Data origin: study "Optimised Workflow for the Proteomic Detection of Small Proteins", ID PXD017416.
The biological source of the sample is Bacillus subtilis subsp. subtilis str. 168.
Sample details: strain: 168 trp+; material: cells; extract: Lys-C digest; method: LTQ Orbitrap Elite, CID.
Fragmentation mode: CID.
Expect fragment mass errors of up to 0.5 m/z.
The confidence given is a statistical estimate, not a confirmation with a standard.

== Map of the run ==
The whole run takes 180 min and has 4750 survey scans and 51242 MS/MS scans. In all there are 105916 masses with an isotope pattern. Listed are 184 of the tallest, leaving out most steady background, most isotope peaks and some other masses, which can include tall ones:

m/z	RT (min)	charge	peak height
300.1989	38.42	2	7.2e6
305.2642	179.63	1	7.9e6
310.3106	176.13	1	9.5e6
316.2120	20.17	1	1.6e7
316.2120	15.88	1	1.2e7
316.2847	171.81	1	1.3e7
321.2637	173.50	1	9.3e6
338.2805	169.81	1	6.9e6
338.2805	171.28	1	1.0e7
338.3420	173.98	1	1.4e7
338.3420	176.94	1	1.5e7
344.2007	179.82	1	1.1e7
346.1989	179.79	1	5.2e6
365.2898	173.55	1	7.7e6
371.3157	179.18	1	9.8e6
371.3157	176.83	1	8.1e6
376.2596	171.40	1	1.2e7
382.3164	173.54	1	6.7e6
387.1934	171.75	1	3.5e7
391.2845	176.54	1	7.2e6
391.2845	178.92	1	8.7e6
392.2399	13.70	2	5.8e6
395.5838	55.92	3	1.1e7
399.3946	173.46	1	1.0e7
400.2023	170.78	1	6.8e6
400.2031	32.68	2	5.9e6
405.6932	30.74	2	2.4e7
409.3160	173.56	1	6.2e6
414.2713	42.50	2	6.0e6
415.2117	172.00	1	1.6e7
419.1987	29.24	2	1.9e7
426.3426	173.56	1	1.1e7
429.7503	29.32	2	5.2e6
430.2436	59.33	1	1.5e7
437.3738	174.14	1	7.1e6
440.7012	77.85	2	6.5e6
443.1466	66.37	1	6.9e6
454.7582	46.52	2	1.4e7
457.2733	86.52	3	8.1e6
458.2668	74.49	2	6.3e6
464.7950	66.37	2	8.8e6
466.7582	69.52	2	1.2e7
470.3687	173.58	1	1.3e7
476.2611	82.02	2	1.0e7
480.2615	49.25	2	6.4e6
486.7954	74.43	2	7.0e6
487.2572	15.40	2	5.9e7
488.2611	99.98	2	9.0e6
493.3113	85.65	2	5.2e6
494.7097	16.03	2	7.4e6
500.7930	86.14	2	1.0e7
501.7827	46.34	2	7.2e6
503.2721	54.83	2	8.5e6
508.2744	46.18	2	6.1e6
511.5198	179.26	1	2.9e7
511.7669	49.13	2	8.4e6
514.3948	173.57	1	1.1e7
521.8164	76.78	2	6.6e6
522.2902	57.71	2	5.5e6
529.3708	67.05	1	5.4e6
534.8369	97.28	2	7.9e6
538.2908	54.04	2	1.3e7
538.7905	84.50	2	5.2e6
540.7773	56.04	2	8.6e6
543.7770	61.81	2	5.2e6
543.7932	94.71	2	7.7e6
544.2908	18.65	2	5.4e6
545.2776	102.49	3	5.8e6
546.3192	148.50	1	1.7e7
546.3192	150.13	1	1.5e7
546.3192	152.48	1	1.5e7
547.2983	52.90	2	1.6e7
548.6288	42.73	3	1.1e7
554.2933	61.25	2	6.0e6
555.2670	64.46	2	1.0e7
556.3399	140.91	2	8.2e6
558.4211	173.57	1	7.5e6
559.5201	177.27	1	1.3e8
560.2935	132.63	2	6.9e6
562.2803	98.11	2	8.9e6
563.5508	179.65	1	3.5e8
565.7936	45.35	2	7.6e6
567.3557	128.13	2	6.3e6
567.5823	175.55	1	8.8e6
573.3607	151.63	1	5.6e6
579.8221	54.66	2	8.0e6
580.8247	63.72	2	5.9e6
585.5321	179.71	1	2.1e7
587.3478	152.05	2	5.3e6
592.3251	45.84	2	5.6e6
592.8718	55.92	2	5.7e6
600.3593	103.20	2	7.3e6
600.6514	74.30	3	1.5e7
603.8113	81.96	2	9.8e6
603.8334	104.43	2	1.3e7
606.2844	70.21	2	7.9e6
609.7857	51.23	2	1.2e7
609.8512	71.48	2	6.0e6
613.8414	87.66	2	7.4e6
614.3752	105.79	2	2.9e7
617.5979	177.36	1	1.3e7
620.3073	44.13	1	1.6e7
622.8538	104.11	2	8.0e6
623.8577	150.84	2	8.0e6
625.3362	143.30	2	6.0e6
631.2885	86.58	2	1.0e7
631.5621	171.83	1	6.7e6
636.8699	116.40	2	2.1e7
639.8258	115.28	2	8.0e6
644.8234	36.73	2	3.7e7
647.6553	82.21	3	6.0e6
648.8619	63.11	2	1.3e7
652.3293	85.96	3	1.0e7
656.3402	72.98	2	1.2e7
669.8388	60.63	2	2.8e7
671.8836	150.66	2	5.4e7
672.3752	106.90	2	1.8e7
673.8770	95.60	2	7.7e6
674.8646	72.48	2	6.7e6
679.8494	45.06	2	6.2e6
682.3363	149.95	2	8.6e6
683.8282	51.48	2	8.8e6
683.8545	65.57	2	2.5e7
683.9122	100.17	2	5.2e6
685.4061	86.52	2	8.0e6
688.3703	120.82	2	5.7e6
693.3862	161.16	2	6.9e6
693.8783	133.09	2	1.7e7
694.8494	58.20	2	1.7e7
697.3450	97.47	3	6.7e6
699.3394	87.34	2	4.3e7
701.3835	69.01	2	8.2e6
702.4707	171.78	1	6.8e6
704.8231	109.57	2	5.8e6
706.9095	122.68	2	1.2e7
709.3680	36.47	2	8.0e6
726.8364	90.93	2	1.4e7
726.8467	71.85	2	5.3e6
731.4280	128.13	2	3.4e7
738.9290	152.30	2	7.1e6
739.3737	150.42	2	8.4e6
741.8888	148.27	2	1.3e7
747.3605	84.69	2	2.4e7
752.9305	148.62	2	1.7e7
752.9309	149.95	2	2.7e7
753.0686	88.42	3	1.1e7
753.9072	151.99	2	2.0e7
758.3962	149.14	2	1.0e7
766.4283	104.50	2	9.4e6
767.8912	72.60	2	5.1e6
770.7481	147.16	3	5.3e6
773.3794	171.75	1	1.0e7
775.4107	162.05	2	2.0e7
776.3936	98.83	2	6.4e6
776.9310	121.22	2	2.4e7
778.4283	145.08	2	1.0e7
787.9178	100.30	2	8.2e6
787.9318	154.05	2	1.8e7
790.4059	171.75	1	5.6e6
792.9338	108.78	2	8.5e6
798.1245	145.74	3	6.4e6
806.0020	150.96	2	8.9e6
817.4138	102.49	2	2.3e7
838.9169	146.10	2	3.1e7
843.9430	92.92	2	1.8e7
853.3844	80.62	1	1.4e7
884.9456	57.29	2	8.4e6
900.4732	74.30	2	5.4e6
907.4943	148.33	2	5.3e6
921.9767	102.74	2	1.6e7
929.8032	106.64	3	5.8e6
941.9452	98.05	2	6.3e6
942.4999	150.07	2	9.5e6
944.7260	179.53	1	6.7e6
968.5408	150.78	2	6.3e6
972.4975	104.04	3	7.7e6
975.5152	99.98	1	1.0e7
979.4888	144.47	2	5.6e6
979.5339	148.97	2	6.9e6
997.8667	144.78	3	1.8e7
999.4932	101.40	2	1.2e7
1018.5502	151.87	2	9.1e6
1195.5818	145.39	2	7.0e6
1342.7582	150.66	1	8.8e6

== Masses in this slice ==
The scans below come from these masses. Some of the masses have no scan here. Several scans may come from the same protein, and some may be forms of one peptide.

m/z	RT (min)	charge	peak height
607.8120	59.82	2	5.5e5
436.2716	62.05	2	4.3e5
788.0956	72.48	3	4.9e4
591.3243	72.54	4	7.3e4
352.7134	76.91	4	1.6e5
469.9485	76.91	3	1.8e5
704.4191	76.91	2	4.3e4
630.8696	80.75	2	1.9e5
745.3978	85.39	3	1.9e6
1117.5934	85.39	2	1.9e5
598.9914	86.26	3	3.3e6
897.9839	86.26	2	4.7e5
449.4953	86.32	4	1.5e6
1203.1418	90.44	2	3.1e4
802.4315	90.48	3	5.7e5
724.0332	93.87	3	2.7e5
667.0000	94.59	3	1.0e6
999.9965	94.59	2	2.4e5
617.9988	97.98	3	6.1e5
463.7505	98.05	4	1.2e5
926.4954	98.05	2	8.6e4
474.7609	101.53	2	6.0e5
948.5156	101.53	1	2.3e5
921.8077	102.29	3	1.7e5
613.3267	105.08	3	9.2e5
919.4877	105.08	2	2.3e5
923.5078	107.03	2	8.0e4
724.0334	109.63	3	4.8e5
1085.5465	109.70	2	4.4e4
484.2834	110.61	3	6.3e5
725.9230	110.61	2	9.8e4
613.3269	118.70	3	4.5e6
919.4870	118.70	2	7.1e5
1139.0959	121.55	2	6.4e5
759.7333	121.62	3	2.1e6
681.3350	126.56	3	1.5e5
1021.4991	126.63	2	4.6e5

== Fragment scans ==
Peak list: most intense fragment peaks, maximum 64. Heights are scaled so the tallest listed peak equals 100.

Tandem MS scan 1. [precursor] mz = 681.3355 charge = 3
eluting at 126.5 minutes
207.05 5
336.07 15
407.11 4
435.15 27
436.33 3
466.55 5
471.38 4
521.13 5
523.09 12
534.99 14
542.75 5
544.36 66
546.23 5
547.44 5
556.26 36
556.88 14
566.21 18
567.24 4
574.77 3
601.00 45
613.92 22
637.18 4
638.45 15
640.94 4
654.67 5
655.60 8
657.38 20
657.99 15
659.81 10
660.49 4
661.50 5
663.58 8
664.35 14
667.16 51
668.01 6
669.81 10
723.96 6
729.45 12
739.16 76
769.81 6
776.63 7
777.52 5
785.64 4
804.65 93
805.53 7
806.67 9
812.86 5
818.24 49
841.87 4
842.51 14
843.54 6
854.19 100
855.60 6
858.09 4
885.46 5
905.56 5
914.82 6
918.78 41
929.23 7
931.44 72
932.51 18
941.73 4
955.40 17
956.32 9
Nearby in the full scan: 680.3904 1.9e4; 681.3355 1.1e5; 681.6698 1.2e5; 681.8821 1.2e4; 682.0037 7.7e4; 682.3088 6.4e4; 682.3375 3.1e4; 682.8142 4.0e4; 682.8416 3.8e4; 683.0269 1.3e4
Peaks accounted for:
ion	m/z
y8	931.44
y9^2+ +R	544.36
y10^2+ +I	601.00
y11^2+ +I	657.38
y12^2+ +Y	739.16
y13^2+ +M	804.65
y14^2+ +V	854.19
y15^2+ +E	918.78
b1 +[Carbamyl]-Y	207.05
b2 +E	336.07
b3 +V	435.15
b4 +M	566.21
b7 +YII	955.40
b8^2+ +R	556.26
a3	407.11
b3 M+1	436.33
b4 M+1	567.24
y8 M+1	932.51
b7 M+1	956.32
Candidates, best first:
1) [Carbamyl]-YEVMYIIRPNIDEESK	strong, 90%
Protein: Small ribosomal subunit protein bS6 (rpsF, P21468)

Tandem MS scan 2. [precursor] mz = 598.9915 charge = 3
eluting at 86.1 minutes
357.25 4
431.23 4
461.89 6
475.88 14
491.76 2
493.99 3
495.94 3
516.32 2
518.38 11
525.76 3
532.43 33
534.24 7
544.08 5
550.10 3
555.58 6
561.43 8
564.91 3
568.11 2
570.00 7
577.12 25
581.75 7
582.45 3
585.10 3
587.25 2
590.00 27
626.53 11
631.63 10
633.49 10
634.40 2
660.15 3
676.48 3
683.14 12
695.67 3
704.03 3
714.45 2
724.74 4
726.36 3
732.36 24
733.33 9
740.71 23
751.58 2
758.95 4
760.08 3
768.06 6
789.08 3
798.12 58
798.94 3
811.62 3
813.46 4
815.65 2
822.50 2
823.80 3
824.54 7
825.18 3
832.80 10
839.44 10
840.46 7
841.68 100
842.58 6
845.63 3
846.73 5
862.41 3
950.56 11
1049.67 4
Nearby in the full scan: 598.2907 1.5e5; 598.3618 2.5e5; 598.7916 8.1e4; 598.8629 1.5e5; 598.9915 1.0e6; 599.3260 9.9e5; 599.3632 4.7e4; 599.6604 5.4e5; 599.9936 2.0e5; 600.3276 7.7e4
Peaks accounted for:
ion	m/z
y4	534.24
y5 +V	633.49
y6 +V	732.36
y7 +I	845.63
y8^2+ +H	491.76
y9^2+ +R	570.00
y10^2+ +I	626.53
y11^2+ +I	683.14
y12^2+ +D	740.71
y13^2+ +D	798.12
y14^2+ +S	841.68
b4	431.23
b7 +IIR	813.46
b8 +H	950.56
b8^2+	475.88
b11^2+ +IVV	631.63
b9^2+ or y13^3+	532.43
y5 M+1	634.40
y6 M+1	733.33
Candidates, best first:
1) ISDDIIRHIVVKEEE	very strong, 99%
Protein: Small ribosomal subunit protein bS6 (rpsF, P21468)

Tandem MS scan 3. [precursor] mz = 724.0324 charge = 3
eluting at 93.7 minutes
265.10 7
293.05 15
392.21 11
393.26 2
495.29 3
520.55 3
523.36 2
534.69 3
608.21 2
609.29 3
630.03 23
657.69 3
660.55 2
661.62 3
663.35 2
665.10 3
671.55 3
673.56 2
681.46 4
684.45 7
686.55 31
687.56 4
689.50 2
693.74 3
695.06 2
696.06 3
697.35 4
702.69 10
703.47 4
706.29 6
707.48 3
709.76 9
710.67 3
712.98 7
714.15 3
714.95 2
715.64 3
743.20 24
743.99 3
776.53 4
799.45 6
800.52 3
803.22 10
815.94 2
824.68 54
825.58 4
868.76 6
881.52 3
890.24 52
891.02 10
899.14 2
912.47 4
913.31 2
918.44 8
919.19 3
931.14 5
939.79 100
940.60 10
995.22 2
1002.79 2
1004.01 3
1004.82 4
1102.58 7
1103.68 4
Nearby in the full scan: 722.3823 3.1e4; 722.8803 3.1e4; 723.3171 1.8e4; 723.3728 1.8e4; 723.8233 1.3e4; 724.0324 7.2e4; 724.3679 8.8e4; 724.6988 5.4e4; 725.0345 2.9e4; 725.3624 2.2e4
Peaks accounted for:
ion	m/z
y5	663.35
y9	1102.58
y10^2+ +R	630.03
y11^2+ +I	686.55
y12^2+ +I	743.20
y13^2+ +Y	824.68
y14^2+ +M	890.24
y15^2+ +V	939.79
b2 +YE	293.05
b3 +V	392.21
b4 +M	523.36
b6 +YI	799.45
b7 +I	912.47
a2	265.10
b3 M+1	393.26
b6 M+1	800.52
b7 M+1	913.31
y9 M+1	1103.68
Candidates, best first:
1) YEVMYIIRPNIDEESK[Carbamyl]K	moderate, 65%
2) YEVMYIIRPNIDEESKK[Carbamyl]	very weak, 10%
These differ only in where the modification sits.
Protein: Small ribosomal subunit protein bS6 (rpsF, P21468), if the peptide is right

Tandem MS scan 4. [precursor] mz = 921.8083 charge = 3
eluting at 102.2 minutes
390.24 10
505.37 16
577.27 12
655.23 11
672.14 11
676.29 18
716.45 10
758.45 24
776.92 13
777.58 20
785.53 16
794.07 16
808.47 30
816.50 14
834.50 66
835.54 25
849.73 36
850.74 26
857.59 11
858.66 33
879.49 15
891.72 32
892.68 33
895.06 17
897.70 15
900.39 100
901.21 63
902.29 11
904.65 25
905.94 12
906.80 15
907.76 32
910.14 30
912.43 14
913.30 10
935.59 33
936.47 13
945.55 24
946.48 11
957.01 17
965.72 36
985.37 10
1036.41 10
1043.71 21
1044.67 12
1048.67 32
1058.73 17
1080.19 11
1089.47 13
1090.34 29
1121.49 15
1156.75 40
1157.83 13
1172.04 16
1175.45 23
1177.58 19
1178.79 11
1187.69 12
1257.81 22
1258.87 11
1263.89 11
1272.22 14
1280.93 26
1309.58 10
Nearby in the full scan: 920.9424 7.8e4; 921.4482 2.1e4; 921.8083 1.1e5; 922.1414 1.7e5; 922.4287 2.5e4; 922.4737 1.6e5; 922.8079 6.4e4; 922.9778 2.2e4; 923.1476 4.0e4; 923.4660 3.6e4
Peaks accounted for:
ion	m/z
y3 +WGK	390.24
y4 +D	505.37
y6 +TK[Carbamyl]	777.58
y7 +G	834.50
y8 +T	935.59
y9 +I	1048.67
y10 +E	1177.58
b6	716.45
b9 +NNV	1043.71
b10 +L	1156.75
b11 +T	1257.81
b14^2+ +SNG	758.45
b15^2+ +A	794.07
b16^2+ +E	858.66
b18^2+ +IT	965.72
b22^2+	1187.69
b23^2+ +W	1280.93
b24^2+ +G	1309.58
y7-H2O	816.50
b16-H2O^2+	849.73
y7 M+1	835.54
y8 M+1	936.47
b10 M+1	1157.83
b11 M+1	1258.87
Candidates, best first:
1) AVIERFNNVLTSNGAEITGTK[Carbamyl]DWGK	strong, 90%
Protein: Small ribosomal subunit protein bS6 (rpsF, P21468)

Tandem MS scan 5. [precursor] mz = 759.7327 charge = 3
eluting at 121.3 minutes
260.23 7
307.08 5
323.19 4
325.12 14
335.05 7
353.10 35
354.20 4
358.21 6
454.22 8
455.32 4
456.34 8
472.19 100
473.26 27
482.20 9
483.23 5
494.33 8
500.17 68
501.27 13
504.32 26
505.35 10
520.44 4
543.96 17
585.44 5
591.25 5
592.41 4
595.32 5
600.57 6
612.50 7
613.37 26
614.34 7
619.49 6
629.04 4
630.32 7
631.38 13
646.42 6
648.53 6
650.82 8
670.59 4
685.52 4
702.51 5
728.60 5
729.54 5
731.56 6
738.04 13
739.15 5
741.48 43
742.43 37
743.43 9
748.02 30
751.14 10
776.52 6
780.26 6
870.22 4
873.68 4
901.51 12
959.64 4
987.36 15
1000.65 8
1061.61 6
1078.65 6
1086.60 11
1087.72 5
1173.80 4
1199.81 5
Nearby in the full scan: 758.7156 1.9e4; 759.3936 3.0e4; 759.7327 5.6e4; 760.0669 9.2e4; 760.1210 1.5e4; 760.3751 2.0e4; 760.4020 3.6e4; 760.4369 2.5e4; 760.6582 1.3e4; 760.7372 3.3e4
Peaks accounted for:
ion	m/z
y5^2+	260.23
y6 +E	648.53
y6^2+	325.12
y8 +GA	776.52
y11 +TSN	1078.65
b4	456.34
b5 +R	612.50
b8^2+ +FNN	494.33
b9 +V	1086.60
b9^2+	543.96
b10 +L	1199.81
b10^2+	600.57
y6-H2O	630.32
y6-NH3	631.38
b5-NH3	595.32
b6-H2O	741.48
y15-H2O^2+ or b13^2+	751.14
b18^2+ or b8	987.36
b9 M+1	1087.72
Candidates, best first:
1) [Carbamyl]-AVIERFNNVLTSNGAEITGTK	strong, 85%
Protein: Small ribosomal subunit protein bS6 (rpsF, P21468)

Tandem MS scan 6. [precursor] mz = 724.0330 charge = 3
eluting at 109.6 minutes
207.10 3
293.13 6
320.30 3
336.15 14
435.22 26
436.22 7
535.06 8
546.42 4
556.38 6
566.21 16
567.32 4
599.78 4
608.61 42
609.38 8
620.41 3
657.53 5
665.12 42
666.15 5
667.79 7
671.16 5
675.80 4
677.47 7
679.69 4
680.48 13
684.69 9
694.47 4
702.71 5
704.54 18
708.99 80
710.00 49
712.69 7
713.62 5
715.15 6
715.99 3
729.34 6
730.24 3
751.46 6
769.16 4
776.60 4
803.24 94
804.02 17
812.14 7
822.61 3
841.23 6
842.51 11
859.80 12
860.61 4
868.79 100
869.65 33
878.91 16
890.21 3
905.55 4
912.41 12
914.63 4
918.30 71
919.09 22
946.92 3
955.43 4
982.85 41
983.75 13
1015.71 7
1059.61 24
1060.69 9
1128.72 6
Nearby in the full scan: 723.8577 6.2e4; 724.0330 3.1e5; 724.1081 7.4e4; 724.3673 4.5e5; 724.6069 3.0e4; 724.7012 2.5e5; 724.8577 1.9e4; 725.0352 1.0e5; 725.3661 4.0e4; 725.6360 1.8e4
Compared with scan 1, the neutral mass is about 128.09 Da heavier. Shared peaks include scan 1's b1, b2, b3, b4, b7 and b8^2+. Moved by the same mass, divided by the ion's charge: that scan's y8 to 1059.61 (y9 here), y9^2+ to 608.61 (y10^2+ here), y10^2+ to 665.12 (y11^2+ here), y12^2+ to 803.24 (y13^2+ here), y13^2+ to 868.79 (y14^2+ here).
Peaks accounted for:
ion	m/z
y5	620.41
y9	1059.61
y10^2+ +R	608.61
y11^2+ +I	665.12
y13^2+ +YI	803.24
y14^2+ +M	868.79
y15^2+ +V	918.30
y16^2+ +E	982.85
b1 +[Carbamyl]-Y	207.10
b2 +E	336.15
b3 +V	435.22
b4 +M	566.21
b5 +Y	729.34
b6 +I	842.51
b7 +I	955.43
b8^2+ +R	556.38
b3 M+1	436.22
b4 M+1	567.32
b5 M+1	730.24
y9 M+1	1060.69
Candidates, best first:
1) [Carbamyl]-YEVMYIIRPNIDEESKK	strong, 85%
Protein: Small ribosomal subunit protein bS6 (rpsF, P21468)

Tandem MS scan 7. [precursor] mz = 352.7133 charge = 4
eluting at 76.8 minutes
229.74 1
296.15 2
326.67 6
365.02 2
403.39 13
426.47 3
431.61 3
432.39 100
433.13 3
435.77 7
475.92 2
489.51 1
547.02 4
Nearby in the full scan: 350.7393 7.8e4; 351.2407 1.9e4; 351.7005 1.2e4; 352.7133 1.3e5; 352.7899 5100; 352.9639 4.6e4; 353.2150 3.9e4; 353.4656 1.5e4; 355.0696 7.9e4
Compared with scan 2, the neutral mass is about 387.13 Da lighter. The peaks in common include that scan's b8^2+. Shifted by that mass, divided by the ion's charge: scan 2's y10^2+ to 433.13 (y7^2+ here), y12^2+ to 547.02 (y9^2+ here).
Peaks accounted for:
ion	m/z
y7^2+	433.13
y8^3+ +I	326.67
y9^2+ +D	547.02
y10^3+ +D	403.39
y11^3+ +S	432.39
b8^2+	475.92
Candidates, best first:
1) ISDDIIRHIVVK	very strong, 99%
Protein: Small ribosomal subunit protein bS6 (rpsF, P21468)

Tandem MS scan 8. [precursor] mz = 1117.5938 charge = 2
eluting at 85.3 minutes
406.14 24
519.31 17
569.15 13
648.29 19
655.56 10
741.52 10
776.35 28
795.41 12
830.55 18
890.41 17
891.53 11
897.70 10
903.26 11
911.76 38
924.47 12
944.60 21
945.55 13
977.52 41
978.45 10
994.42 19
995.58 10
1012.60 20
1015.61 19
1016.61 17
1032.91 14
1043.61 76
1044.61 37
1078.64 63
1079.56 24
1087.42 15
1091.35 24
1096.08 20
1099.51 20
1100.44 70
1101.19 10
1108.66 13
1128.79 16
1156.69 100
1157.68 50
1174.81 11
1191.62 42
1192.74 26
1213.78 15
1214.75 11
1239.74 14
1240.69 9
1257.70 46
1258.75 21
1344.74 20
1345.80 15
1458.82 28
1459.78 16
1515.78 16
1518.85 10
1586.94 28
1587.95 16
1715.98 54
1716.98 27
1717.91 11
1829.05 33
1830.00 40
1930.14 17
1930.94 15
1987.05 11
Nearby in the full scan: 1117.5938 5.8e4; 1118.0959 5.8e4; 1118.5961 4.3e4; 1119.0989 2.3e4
Relative to scan 5, this peptide measures about 43.00 Da lighter. The peaks in common include scan 5's y6, y8 and y11. Moved by the same mass: that scan's b5 to 569.15, b9 to 1043.61, b10 to 1156.69.
Peaks accounted for:
ion	m/z
y4	406.14
y5 +I	519.31
y6 +E	648.29
y8 +GA	776.35
y9 +N	890.41
y10 +S	977.52
y11 +T	1078.64
y12 +L	1191.62
y15 +NNV	1518.85
y17^2+ +RF	911.76
y19^2+ +IE	1032.91
b5	569.15
b7 +FN	830.55
b8 +N	944.60
b9 +V	1043.61
b10 +L	1156.69
b11 +T	1257.70
b12 +S	1344.74
b13 +N	1458.82
b14 +G	1515.78
b15 +A	1586.94
b16 +E	1715.98
b17 +I	1829.05
b18 +T	1930.14
b19 +G	1987.05
b11-H2O	1239.74
a9	1015.61
precursor-H2O^2+	1108.66
y9 M+1	891.53
b8 M+1	945.55
y10 M+1	978.45
b9 M+1	1044.61
y11 M+1	1079.56
b10 M+1	1157.68
y12 M+1	1192.74
b11 M+1	1258.75
b12 M+1	1345.80
b13 M+1	1459.78
b15 M+1	1587.95
b16 M+1	1716.98
b17 M+1	1830.00
Candidates, best first:
1) AVIERFNNVLTSNGAEITGTK	very strong, 99%
Protein: Small ribosomal subunit protein bS6 (rpsF, P21468)

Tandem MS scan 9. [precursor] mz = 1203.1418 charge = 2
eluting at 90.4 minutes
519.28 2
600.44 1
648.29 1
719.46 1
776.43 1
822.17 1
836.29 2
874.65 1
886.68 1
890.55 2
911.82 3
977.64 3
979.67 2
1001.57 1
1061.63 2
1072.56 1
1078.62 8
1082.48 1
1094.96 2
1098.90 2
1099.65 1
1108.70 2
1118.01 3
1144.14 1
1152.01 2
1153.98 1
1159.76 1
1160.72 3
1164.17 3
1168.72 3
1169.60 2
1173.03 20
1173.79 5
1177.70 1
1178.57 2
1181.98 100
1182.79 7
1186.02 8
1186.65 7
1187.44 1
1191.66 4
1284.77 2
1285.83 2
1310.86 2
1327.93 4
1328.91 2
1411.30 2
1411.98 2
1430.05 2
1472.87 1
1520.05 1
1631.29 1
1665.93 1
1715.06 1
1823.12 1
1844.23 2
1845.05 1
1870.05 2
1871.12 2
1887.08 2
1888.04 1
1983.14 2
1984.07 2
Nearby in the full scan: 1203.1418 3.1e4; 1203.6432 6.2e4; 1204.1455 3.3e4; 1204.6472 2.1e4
Against scan 8, this peptide measures about 171.10 Da heavier. Shared peaks include that scan's y5, y10, y11, y12 and y17^2+. Moved by the same mass, divided by the ion's charge: scan 8's b10 to 1327.93 (b11 here), b16 to 1887.08 (b17 here), y19^2+ to 1118.01 (y21^2+ here).
Peaks accounted for:
ion	m/z
y5	519.28
y10	977.64
y11 +T	1078.62
y12 +L	1191.66
y17^2+	911.82
y21^2+	1118.01
b11	1327.93
b17	1887.08
b11-NH3	1310.86
a10	1186.65
b11 M+1	1328.91
b17 M+1	1888.04
Candidates, best first:
1) [Carbamyl]-KAVIERFNNVLTSNGAEITGTK	strong, 85%
2) K[Carbamyl]AVIERFNNVLTSNGAEITGTK	very weak, 5%
These differ only in where the modification sits.
Protein: Small ribosomal subunit protein bS6 (rpsF, P21468)

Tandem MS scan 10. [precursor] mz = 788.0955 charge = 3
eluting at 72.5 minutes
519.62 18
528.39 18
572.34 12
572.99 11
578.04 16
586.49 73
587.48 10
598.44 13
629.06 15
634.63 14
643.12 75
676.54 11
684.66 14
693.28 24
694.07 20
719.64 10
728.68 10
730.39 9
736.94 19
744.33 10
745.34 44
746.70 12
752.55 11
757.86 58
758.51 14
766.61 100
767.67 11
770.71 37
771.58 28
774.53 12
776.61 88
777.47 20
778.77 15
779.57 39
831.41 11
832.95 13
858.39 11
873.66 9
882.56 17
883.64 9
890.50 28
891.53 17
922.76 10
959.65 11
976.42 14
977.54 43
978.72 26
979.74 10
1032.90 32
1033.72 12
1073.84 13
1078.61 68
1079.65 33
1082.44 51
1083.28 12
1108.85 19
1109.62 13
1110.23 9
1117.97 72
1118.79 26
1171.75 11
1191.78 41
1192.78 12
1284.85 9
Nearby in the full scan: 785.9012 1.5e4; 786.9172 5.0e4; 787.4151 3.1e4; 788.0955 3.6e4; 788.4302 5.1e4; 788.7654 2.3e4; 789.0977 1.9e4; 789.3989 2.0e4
Compared with scan 9, the neutral mass is about 43.00 Da lighter. Recurring here: that scan's y10, y11, y12 and y21^2+. Shifted by that mass: scan 9's b11 to 1284.85.
Peaks accounted for:
ion	m/z
y7	719.64
y8 +G	776.61
y9 +N	890.50
y10 +S	977.54
y11 +T	1078.61
y12 +L	1191.78
y18^2+	976.42
y19^2+ +I	1032.90
y20^2+ +V	1082.44
y21^2+ +A	1117.97
b10	1171.75
b10^2+	586.49
b11 +L	1284.85
b11^2+	643.12
b13^2+ +TS	736.94
b16^2+ +NGA	858.39
b17^2+ +E	922.76
y8-H2O	758.51
b12-H2O^2+	684.66
b21^2+ or y21-H2O^2+	1108.85
y8 M+1	777.47
y9 M+1	891.53
y10 M+1	978.72
y11 M+1	1079.65
y12 M+1	1192.78
Candidates, best first:
1) KAVIERFNNVLTSNGAEITGTK	very strong, 99%
Protein: Small ribosomal subunit protein bS6 (rpsF, P21468)

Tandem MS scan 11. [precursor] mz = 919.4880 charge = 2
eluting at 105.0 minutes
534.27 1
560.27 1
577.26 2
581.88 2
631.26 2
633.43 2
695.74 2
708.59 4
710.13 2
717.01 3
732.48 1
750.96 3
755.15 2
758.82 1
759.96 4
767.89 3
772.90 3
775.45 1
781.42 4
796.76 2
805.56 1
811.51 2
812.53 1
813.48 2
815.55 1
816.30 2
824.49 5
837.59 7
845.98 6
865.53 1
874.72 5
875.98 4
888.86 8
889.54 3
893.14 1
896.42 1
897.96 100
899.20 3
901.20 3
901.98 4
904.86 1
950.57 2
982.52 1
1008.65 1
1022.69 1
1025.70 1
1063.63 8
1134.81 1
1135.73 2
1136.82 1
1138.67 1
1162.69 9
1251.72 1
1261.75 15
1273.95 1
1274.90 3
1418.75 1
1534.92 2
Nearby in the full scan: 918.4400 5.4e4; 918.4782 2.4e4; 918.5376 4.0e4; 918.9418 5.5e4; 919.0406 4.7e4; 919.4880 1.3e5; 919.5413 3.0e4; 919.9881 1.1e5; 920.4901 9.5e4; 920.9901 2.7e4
Relative to scan 2, the neutral mass is about 43.01 Da heavier. Shared peaks include that scan's b7 and b8. Shifted by that mass: scan 2's y4 to 577.26, y6 to 775.45.
Peaks accounted for:
ion	m/z
y4	577.26
y6 +VV	775.45
b7	813.48
b8 +H	950.57
b9 +I	1063.63
b10 +V	1162.69
b11 +V	1261.75
b12^2+ +K[Carbamyl]	717.01
b14^2+ +EE	845.98
Candidates, best first:
1) ISDDIIRHIVVK[Carbamyl]EEE	strong, 90%
Protein: Small ribosomal subunit protein bS6 (rpsF, P21468)

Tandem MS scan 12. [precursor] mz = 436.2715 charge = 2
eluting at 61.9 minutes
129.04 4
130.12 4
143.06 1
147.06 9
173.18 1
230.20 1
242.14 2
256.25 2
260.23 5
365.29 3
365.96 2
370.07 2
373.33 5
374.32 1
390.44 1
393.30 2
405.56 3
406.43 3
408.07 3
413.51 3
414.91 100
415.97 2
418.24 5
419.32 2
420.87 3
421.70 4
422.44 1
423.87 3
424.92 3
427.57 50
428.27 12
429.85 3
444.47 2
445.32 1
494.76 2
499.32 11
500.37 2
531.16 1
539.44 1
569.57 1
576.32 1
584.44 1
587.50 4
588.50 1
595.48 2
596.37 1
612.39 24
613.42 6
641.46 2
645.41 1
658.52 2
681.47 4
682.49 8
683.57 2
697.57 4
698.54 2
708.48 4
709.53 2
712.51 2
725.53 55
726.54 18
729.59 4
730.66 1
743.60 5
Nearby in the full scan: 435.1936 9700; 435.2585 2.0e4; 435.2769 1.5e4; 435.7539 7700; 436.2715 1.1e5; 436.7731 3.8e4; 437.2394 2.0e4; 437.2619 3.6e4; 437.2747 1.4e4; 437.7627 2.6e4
Peaks accounted for:
ion	m/z
y1 +Q	147.06
y2 +I	260.23
y3 +L	373.33
y6 +ITR	743.60
b4	499.32
b5 +L	612.39
b6 +I	725.53
y1-H2O	129.04
y1-NH3	130.12
b6-NH3	708.48
a6	697.57
precursor-H2O^2+	427.57
y3 M+1	374.32
b4 M+1	500.37
b6-NH3 M+1	709.53
Candidates, best first:
1) QITRLIQ	moderate, 65%
Protein: Probable multidrug resistance protein YoeA (yoeA, O34474), if the peptide is right

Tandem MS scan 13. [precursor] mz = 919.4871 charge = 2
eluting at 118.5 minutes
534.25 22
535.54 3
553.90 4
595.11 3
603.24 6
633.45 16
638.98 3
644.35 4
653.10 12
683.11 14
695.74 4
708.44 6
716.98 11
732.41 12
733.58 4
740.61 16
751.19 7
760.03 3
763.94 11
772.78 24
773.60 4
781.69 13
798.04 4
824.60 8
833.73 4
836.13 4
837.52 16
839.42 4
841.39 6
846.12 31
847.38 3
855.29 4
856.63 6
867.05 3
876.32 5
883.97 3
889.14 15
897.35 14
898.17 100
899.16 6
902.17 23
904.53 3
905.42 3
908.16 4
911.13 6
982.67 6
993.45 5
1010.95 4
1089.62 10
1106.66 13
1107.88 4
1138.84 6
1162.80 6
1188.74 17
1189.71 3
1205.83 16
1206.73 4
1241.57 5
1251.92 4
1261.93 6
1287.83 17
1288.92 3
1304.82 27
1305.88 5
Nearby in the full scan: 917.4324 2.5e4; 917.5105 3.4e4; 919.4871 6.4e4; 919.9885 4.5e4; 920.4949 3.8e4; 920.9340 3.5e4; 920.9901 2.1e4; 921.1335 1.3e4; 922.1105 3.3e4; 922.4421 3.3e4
Relative to scan 2, the neutral mass is about 43.01 Da heavier. The peaks in common include scan 2's y4, y5, y6, y11^2+ and y12^2+. Moved by the same mass, divided by the ion's charge: scan 2's b7 to 856.63, b8 to 993.45, b11^2+ to 653.10.
Peaks accounted for:
ion	m/z
y4	534.25
y5 +V	633.45
y6 +V	732.41
y8 +HI	982.67
y9 +R	1138.84
y10 +I	1251.92
y11^2+ +I	683.11
y12^2+ +D	740.61
b7	856.63
b8 +H	993.45
b9 +I	1106.66
b10 +V	1205.83
b11 +V	1304.82
b11^2+	653.10
b12^2+ +K	716.98
b13^2+ +E	781.69
b14^2+ +E	846.12
b7-NH3	839.42
b9-NH3	1089.62
b10-NH3	1188.74
b11-NH3	1287.83
y6 M+1	733.58
b10-NH3 M+1	1189.71
b10 M+1	1206.73
b11-NH3 M+1	1288.92
b11 M+1	1305.88
Candidates, best first:
1) [Carbamyl]-ISDDIIRHIVVKEEE	strong, 90%
Protein: Small ribosomal subunit protein bS6 (rpsF, P21468)

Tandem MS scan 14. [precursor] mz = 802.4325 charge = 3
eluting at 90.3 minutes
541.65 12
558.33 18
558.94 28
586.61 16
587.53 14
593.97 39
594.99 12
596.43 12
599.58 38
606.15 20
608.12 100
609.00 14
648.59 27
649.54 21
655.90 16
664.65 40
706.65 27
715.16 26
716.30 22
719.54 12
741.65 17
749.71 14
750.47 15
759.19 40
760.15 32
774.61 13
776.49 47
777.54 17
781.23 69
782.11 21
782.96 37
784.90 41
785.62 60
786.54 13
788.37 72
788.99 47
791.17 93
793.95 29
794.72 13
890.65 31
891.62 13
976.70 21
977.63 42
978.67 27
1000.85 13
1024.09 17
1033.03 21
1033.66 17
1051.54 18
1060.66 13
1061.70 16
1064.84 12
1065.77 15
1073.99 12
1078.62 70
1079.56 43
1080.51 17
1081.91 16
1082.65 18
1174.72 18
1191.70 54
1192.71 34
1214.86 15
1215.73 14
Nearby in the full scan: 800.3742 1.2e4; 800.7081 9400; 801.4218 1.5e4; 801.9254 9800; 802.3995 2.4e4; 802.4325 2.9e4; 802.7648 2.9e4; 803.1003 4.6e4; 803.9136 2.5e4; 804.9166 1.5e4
Same neutral mass as scan 9, in a different charge state and at about the same time. Shared peaks include that scan's y10, y11 and y12.
Peaks accounted for:
ion	m/z
y6	648.59
y7 +A	719.54
y8 +G	776.49
y9 +N	890.65
y10 +S	977.63
y11 +T	1078.62
y12 +L	1191.70
y12^2+	596.43
b11^2+	664.65
b12^2+ +T	715.16
b18^2+	1000.85
y12-NH3	1174.72
b13-H2O^2+	749.71
b10^2+ or y17^3+	608.12
y8 M+1	777.54
y9 M+1	891.62
y10 M+1	978.67
y11 M+1	1079.56
y12 M+1	1192.71
Candidates, best first:
1) [Carbamyl]-KAVIERFNNVLTSNGAEITGTK	weak, 55%
2) K[Carbamyl]AVIERFNNVLTSNGAEITGTK	very weak, 20%
These differ only in where the modification sits.
Protein: Small ribosomal subunit protein bS6 (rpsF, P21468), if the peptide is right

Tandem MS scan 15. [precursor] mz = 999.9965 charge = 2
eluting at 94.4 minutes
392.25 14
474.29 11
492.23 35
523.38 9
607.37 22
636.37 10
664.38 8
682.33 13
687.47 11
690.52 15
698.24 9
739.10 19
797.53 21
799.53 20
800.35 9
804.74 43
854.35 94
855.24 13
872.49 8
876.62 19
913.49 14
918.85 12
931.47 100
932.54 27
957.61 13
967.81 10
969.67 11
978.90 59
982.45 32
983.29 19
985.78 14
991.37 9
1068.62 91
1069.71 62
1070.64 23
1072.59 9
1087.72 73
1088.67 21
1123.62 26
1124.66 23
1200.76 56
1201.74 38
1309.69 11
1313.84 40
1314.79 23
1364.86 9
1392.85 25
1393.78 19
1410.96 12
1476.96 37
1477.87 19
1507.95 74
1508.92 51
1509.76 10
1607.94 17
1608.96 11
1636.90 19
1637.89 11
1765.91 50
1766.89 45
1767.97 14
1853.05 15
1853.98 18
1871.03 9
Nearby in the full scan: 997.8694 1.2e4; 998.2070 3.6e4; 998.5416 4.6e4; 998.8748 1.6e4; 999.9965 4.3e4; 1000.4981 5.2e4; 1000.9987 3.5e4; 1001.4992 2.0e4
Against scan 1, this peptide measures about 43.01 Da lighter. The peaks in common include that scan's y8, y12^2+, y13^2+, y14^2+ and y15^2+. Moved by the same mass: scan 1's b3 to 392.25, b4 to 523.38.
Peaks accounted for:
ion	m/z
y4	492.23
y5 +D	607.37
y8 +PNI	931.47
y9 +R	1087.72
y10 +I	1200.76
y11 +I	1313.84
y12 +Y	1476.96
y12^2+	739.10
y13 +M	1607.94
y13^2+	804.74
y14^2+ +V	854.35
y15^2+ +E	918.85
b3 +YEV	392.25
b4 +M	523.38
b6 +YI	799.53
b8 +IR	1068.62
b11 +PNI	1392.85
b12 +D	1507.95
b13 +E	1636.90
b14 +E	1765.91
b15 +S	1853.05
y4-H2O	474.29
y8-H2O	913.49
a11	1364.86
precursor-H2O^2+	991.37
b6 M+1	800.35
y8 M+1	932.54
b8 M+1	1069.71
y9 M+1	1088.67
y10 M+1	1201.74
y11 M+1	1314.79
b11 M+1	1393.78
y12 M+1	1477.87
b12 M+1	1508.92
y13 M+1	1608.96
b13 M+1	1637.89
b14 M+1	1766.89
b15 M+1	1853.98
Candidates, best first:
1) YEVMYIIRPNIDEESK	very strong, 99%
Protein: Small ribosomal subunit protein bS6 (rpsF, P21468)

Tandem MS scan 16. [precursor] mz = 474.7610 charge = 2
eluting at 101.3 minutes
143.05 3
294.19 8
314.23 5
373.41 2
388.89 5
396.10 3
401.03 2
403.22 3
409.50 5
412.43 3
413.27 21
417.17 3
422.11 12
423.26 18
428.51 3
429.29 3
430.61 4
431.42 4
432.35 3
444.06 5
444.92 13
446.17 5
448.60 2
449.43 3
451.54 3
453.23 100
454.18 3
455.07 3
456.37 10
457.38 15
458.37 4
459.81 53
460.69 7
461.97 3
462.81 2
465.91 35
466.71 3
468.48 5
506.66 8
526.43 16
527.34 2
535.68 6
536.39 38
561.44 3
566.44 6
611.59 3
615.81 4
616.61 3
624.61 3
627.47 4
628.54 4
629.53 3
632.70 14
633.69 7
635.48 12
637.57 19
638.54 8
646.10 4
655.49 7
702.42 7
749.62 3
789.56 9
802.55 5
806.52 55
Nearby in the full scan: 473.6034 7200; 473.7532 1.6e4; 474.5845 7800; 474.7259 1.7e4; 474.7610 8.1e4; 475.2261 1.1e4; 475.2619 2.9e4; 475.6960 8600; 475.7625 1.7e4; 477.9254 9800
Peaks accounted for:
ion	m/z
y2 +FK	294.19
y3 +E	423.26
y4 +I	536.39
y5 +V	635.48
y7 +GN	806.52
b3 +[Carbamyl]-VGN	314.23
b4 +V	413.27
b5 +I	526.43
b6 +E	655.49
b7 +F	802.55
y7-NH3	789.56
a6	627.47
precursor-H2O^2+	465.91
b5 M+1	527.34
Candidates, best first:
1) [Carbamyl]-VGNVIEFK	strong, 85%
Protein: Uncharacterized protein YkvS (ykvS, O31684)

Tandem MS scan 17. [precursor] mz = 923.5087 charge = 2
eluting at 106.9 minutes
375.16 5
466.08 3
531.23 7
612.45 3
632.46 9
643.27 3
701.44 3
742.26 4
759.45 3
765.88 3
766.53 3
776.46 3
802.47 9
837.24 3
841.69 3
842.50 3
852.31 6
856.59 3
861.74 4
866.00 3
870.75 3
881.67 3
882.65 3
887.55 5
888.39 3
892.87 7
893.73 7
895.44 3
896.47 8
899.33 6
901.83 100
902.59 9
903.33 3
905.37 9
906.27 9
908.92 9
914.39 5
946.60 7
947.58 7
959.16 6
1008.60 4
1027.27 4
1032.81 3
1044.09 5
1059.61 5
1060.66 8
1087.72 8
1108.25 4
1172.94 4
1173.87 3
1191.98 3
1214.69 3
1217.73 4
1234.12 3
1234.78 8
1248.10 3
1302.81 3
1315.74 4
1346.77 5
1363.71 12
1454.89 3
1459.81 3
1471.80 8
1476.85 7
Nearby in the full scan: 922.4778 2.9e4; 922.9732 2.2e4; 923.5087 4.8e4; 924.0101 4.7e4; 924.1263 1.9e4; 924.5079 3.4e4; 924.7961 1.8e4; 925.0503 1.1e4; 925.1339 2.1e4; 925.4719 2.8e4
Peaks accounted for: no assignments
Candidates, best first: unassigned

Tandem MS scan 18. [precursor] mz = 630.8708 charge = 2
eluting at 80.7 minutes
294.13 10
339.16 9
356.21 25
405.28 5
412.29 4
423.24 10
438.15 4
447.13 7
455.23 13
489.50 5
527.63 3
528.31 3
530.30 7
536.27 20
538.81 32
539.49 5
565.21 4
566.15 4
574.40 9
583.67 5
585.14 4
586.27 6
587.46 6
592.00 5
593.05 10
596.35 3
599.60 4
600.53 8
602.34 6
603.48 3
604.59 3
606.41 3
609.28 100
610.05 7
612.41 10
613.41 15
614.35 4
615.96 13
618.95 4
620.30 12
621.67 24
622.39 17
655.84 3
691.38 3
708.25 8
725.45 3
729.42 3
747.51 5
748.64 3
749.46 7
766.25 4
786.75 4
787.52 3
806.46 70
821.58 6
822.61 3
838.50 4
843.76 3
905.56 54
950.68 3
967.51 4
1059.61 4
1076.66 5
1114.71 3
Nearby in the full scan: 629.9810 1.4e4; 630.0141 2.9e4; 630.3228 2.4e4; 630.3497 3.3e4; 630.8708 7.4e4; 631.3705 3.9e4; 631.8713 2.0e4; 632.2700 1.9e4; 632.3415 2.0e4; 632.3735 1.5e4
Relative to scan 16, the neutral mass is about 312.22 Da heavier. Recurring here: that scan's y2, y3, y4 and y7. Moved by the same mass: scan 16's b4 to 725.45 (b7 here), b5 to 838.50 (b8 here), b6 to 967.51 (b9 here), b7 to 1114.71 (b10 here).
Peaks accounted for:
ion	m/z
y2 +FK	294.13
y3 +E	423.24
y4 +I	536.27
y6 +NV	749.46
y7 +G	806.46
y8 +V	905.56
y9 +K[Carbamyl]	1076.66
y9^2+	538.81
y10^2+ +A	574.40
b3 +IAK[Carbamyl]	356.21
b4 +V	455.23
b7 +GNV	725.45
b8 +I	838.50
b9 +E	967.51
b10 +F	1114.71
y3-H2O	405.28
y9-NH3	1059.61
b3-NH3	339.16
b6-NH3	609.28
b8-NH3	821.58
precursor-H2O^2+	621.67
b8-NH3 M+1	822.61
Candidates, best first:
1) IAK[Carbamyl]VGNVIEFK	strong, 90%
Protein: Uncharacterized protein YkvS (ykvS, O31684)

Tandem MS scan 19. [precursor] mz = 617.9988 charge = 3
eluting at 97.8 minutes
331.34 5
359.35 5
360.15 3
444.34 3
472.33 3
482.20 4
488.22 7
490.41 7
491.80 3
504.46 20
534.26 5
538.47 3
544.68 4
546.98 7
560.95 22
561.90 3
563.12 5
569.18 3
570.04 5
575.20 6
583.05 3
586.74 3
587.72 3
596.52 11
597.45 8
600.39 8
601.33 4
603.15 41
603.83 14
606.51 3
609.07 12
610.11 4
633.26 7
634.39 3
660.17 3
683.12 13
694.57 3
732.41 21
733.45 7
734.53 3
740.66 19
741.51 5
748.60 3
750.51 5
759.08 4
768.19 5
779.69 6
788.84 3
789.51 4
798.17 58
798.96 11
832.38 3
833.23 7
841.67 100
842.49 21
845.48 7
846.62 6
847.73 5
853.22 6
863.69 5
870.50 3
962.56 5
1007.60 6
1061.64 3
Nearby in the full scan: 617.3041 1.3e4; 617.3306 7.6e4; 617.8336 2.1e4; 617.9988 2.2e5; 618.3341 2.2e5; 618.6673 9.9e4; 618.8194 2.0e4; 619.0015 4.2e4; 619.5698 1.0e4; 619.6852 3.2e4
Against scan 2, this peptide measures about 57.02 Da heavier. Shared peaks include scan 2's y5, y6, y7, y8^2+, y11^2+, y12^2+, y13^2+ and y14^2+. Moved by the same mass, divided by the ion's charge: that scan's b4 to 488.22, b7 to 870.50, b8 to 1007.60, b8^2+ to 504.46.
Peaks accounted for:
ion	m/z
y4	534.26
y5 +V	633.26
y6 +V	732.41
y7 +I	845.48
y8^2+ +H	491.80
y11^2+ +IIR	683.12
y12^2+ +D	740.66
y13^2+ +D	798.17
y14^2+ +S	841.67
b4	488.22
b7 +IIR	870.50
b8 +H	1007.60
b8^2+	504.46
b9^2+ or y9-H2O^2+	560.95
y5 M+1	634.39
y6 M+1	733.45
Candidates, best first:
1) [Carbamidomethyl]-ISDDIIRHIVVKEEE	strong, 85%
Protein: Small ribosomal subunit protein bS6 (rpsF, P21468)

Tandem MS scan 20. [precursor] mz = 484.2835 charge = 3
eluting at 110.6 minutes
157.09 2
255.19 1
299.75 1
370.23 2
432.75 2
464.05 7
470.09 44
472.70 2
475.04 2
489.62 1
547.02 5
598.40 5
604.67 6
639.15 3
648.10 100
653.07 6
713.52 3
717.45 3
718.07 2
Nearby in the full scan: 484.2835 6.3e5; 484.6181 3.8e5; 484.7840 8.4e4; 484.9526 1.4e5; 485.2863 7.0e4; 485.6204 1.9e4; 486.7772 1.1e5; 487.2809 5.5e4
Peaks accounted for:
ion	m/z
y9^2+	547.02
y10^2+ +D	604.67
y11^2+ +S	648.10
b1 +[Carbamyl]-I	157.09
b11^2+	653.07
Candidates, best first:
1) [Carbamyl]-ISDDIIRHIVVK	strong, 85%
Protein: Small ribosomal subunit protein bS6 (rpsF, P21468)

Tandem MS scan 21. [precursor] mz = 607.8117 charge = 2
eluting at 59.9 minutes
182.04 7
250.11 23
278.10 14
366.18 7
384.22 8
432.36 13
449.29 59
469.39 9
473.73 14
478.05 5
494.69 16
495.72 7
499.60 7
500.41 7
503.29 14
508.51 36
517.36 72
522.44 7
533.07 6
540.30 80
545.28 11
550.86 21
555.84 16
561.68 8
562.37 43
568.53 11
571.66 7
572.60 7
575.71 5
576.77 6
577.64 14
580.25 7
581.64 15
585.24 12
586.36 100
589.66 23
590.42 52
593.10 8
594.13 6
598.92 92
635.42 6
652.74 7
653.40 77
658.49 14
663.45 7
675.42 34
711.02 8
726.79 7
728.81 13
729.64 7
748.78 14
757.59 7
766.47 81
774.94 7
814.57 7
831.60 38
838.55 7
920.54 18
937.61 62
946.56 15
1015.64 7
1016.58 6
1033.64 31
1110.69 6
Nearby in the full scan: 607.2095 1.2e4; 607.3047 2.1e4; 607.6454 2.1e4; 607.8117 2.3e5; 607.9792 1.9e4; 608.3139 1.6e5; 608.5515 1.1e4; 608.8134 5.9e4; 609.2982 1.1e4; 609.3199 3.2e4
Peaks accounted for:
ion	m/z
y1 +Y	182.04
y3 +DS	384.22
y4 +R	540.30
y5 +I	653.40
y6 +I	766.47
y7 +K[Carbamyl]	937.61
y7^2+	469.39
y8^2+ +Y	550.86
b2 +NY	278.10
b3 +K[Carbamyl]	449.29
b4 +I	562.37
b5 +I	675.42
b6 +R	831.60
b7 +D	946.56
b8 +S	1033.64
b8^2+	517.36
y3-H2O	366.18
y4-H2O	522.44
y5-H2O	635.42
y7-NH3	920.54
b3-NH3	432.36
b4-NH3	545.28
b5-NH3	658.49
b6-NH3	814.57
b8-H2O	1015.64
a2	250.11
precursor-H2O^2+	598.92
Candidates, best first:
1) NYK[Carbamyl]IIRDSY	strong, 90%
Protein: Uncharacterized protein YkvS (ykvS, O31684)

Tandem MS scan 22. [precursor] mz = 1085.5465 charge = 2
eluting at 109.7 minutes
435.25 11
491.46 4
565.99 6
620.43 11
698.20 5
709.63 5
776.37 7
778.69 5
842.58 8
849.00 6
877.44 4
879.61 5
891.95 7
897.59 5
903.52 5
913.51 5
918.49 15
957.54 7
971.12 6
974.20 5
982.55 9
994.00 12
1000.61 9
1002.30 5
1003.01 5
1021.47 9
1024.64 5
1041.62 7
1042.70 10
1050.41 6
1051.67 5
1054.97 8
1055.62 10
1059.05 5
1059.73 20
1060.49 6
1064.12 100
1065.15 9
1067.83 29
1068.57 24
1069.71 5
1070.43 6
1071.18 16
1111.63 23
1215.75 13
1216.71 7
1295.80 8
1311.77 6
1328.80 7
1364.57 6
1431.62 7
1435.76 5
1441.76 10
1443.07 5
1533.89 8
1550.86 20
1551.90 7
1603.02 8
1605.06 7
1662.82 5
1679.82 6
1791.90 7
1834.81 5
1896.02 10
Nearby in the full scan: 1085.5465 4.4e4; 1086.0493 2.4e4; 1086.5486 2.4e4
Same neutral mass as scan 6, in a different charge state and at about the same time. Recurring here: that scan's b3, b6, y5, y9 and y16^2+.
Peaks accounted for:
ion	m/z
y4	491.46
y5 +E	620.43
y9	1059.73
y10 +R	1215.75
y11 +I	1328.80
y12 +I	1441.76
y13 +Y	1605.06
y16^2+ +EVM	982.55
b3 +[Carbamyl]-YEV	435.25
b6 +MYI	842.58
b8 +IR	1111.63
b11 +PNI	1435.76
b12 +D	1550.86
b13 +E	1679.82
b15 +ES	1896.02
y9-H2O	1041.62
y9-NH3	1042.70
y11-NH3	1311.77
b12-NH3	1533.89
b13-NH3	1662.82
b14-NH3	1791.90
y10 M+1	1216.71
b12 M+1	1551.90
Candidates, best first:
1) [Carbamyl]-YEVMYIIRPNIDEESKK	strong, 90%
Protein: Small ribosomal subunit protein bS6 (rpsF, P21468)

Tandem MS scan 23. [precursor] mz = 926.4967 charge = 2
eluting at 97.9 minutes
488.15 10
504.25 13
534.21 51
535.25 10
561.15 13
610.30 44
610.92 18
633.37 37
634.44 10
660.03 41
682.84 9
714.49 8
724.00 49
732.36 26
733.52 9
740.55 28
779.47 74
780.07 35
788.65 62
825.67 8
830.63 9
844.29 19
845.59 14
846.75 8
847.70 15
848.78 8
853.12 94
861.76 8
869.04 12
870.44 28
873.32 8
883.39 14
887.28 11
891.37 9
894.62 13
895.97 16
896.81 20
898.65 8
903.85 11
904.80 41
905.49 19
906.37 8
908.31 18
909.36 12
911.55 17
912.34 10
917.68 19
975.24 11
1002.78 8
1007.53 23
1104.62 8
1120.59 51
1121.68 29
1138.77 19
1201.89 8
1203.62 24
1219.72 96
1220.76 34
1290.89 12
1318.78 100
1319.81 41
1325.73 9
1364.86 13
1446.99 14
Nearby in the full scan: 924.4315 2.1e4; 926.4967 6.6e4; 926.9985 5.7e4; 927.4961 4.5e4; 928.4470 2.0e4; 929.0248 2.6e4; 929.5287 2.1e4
The same neutral mass as scan 19, at another charge and at about the same time. Shared peaks include that scan's b8, b8^2+, y4, y5, y6, y7, y11^2+ and y12^2+.
Peaks accounted for:
ion	m/z
y4	534.21
y5 +V	633.37
y6 +V	732.36
y7 +I	845.59
y9 +RH	1138.77
y11 +II	1364.86
y11^2+	682.84
y12^2+ +D	740.55
b4	488.15
b7 +IIR	870.44
b8 +H	1007.53
b8^2+	504.25
b9 +I	1120.59
b10 +V	1219.72
b10^2+	610.30
b11 +V	1318.78
b11^2+	660.03
b12 +K	1446.99
b12^2+	724.00
b13^2+ +E	788.65
b14^2+ +E	853.12
precursor-H2O^2+	917.68
y4 M+1	535.25
y5 M+1	634.44
y6 M+1	733.52
y7 M+1	846.75
b9 M+1	1121.68
b10 M+1	1220.76
b11 M+1	1319.81
Candidates, best first:
1) [Carbamidomethyl]-ISDDIIRHIVVKEEE	moderate, 65%
Protein: Small ribosomal subunit protein bS6 (rpsF, P21468), if the peptide is right

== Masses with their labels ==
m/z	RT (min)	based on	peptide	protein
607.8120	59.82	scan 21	NYK[Carbamyl]IIRDSY	ykvS
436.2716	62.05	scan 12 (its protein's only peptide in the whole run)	QITRLIQ (uncertain)	yoeA, if the peptide is right (rests on one peptide)
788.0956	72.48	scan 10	KAVIERFNNVLTSNGAEITGTK	rpsF
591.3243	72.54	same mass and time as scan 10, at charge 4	KAVIERFNNVLTSNGAEITGTK	rpsF
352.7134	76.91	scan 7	ISDDIIRHIVVK	rpsF
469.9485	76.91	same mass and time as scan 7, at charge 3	ISDDIIRHIVVK	rpsF
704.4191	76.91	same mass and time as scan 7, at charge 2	ISDDIIRHIVVK	rpsF
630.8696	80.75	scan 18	IAK[Carbamyl]VGNVIEFK	ykvS
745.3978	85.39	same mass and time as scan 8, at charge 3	AVIERFNNVLTSNGAEITGTK	rpsF
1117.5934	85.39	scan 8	AVIERFNNVLTSNGAEITGTK	rpsF
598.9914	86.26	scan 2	ISDDIIRHIVVKEEE	rpsF
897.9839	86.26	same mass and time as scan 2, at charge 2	ISDDIIRHIVVKEEE	rpsF
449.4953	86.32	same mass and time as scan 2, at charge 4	ISDDIIRHIVVKEEE	rpsF
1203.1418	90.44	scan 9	[Carbamyl]-KAVIERFNNVLTSNGAEITGTK (site uncertain)	rpsF
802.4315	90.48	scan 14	[Carbamyl]-KAVIERFNNVLTSNGAEITGTK (uncertain)	rpsF, if the peptide is right
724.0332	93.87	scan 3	YEVMYIIRPNIDEESK[Carbamyl]K (uncertain)	rpsF, if the peptide is right
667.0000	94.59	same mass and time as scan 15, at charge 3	YEVMYIIRPNIDEESK	rpsF
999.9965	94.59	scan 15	YEVMYIIRPNIDEESK	rpsF
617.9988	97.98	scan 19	[Carbamidomethyl]-ISDDIIRHIVVKEEE	rpsF
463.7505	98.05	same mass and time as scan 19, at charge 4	[Carbamidomethyl]-ISDDIIRHIVVKEEE	rpsF
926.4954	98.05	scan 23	[Carbamidomethyl]-ISDDIIRHIVVKEEE (uncertain)	rpsF, if the peptide is right
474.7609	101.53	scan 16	[Carbamyl]-VGNVIEFK	ykvS
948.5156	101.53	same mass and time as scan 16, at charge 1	[Carbamyl]-VGNVIEFK	ykvS
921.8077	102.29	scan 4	AVIERFNNVLTSNGAEITGTK[Carbamyl]DWGK	rpsF
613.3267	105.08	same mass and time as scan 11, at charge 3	ISDDIIRHIVVK[Carbamyl]EEE	rpsF
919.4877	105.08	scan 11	ISDDIIRHIVVK[Carbamyl]EEE	rpsF
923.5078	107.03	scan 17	unknown	-
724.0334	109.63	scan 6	[Carbamyl]-YEVMYIIRPNIDEESKK	rpsF
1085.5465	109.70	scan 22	[Carbamyl]-YEVMYIIRPNIDEESKK	rpsF
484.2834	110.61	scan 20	[Carbamyl]-ISDDIIRHIVVK	rpsF
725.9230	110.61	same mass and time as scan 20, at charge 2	[Carbamyl]-ISDDIIRHIVVK	rpsF
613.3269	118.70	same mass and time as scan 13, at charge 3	[Carbamyl]-ISDDIIRHIVVKEEE	rpsF
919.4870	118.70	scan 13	[Carbamyl]-ISDDIIRHIVVKEEE	rpsF
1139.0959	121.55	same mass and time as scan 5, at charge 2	[Carbamyl]-AVIERFNNVLTSNGAEITGTK	rpsF
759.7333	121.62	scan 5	[Carbamyl]-AVIERFNNVLTSNGAEITGTK	rpsF
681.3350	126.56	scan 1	[Carbamyl]-YEVMYIIRPNIDEESK	rpsF
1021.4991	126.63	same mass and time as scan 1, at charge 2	[Carbamyl]-YEVMYIIRPNIDEESK	rpsF

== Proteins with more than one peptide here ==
- Scans 1, 2, 4, 5, 6, 7, 8, 9, 10, 11, 13, 15, 19, 20 and 22: 7 peptides of Small ribosomal subunit protein bS6 (rpsF, P21468). These scans cover residues 4-45 and 81-95 of its 95 residues. Scans 3, 14 and 23 may belong here too.
- Scans 16, 18 and 21: 3 peptides of Uncharacterized protein YkvS (ykvS, O31684). These scans cover residues 3-13 and 53-61 of its 61 residues.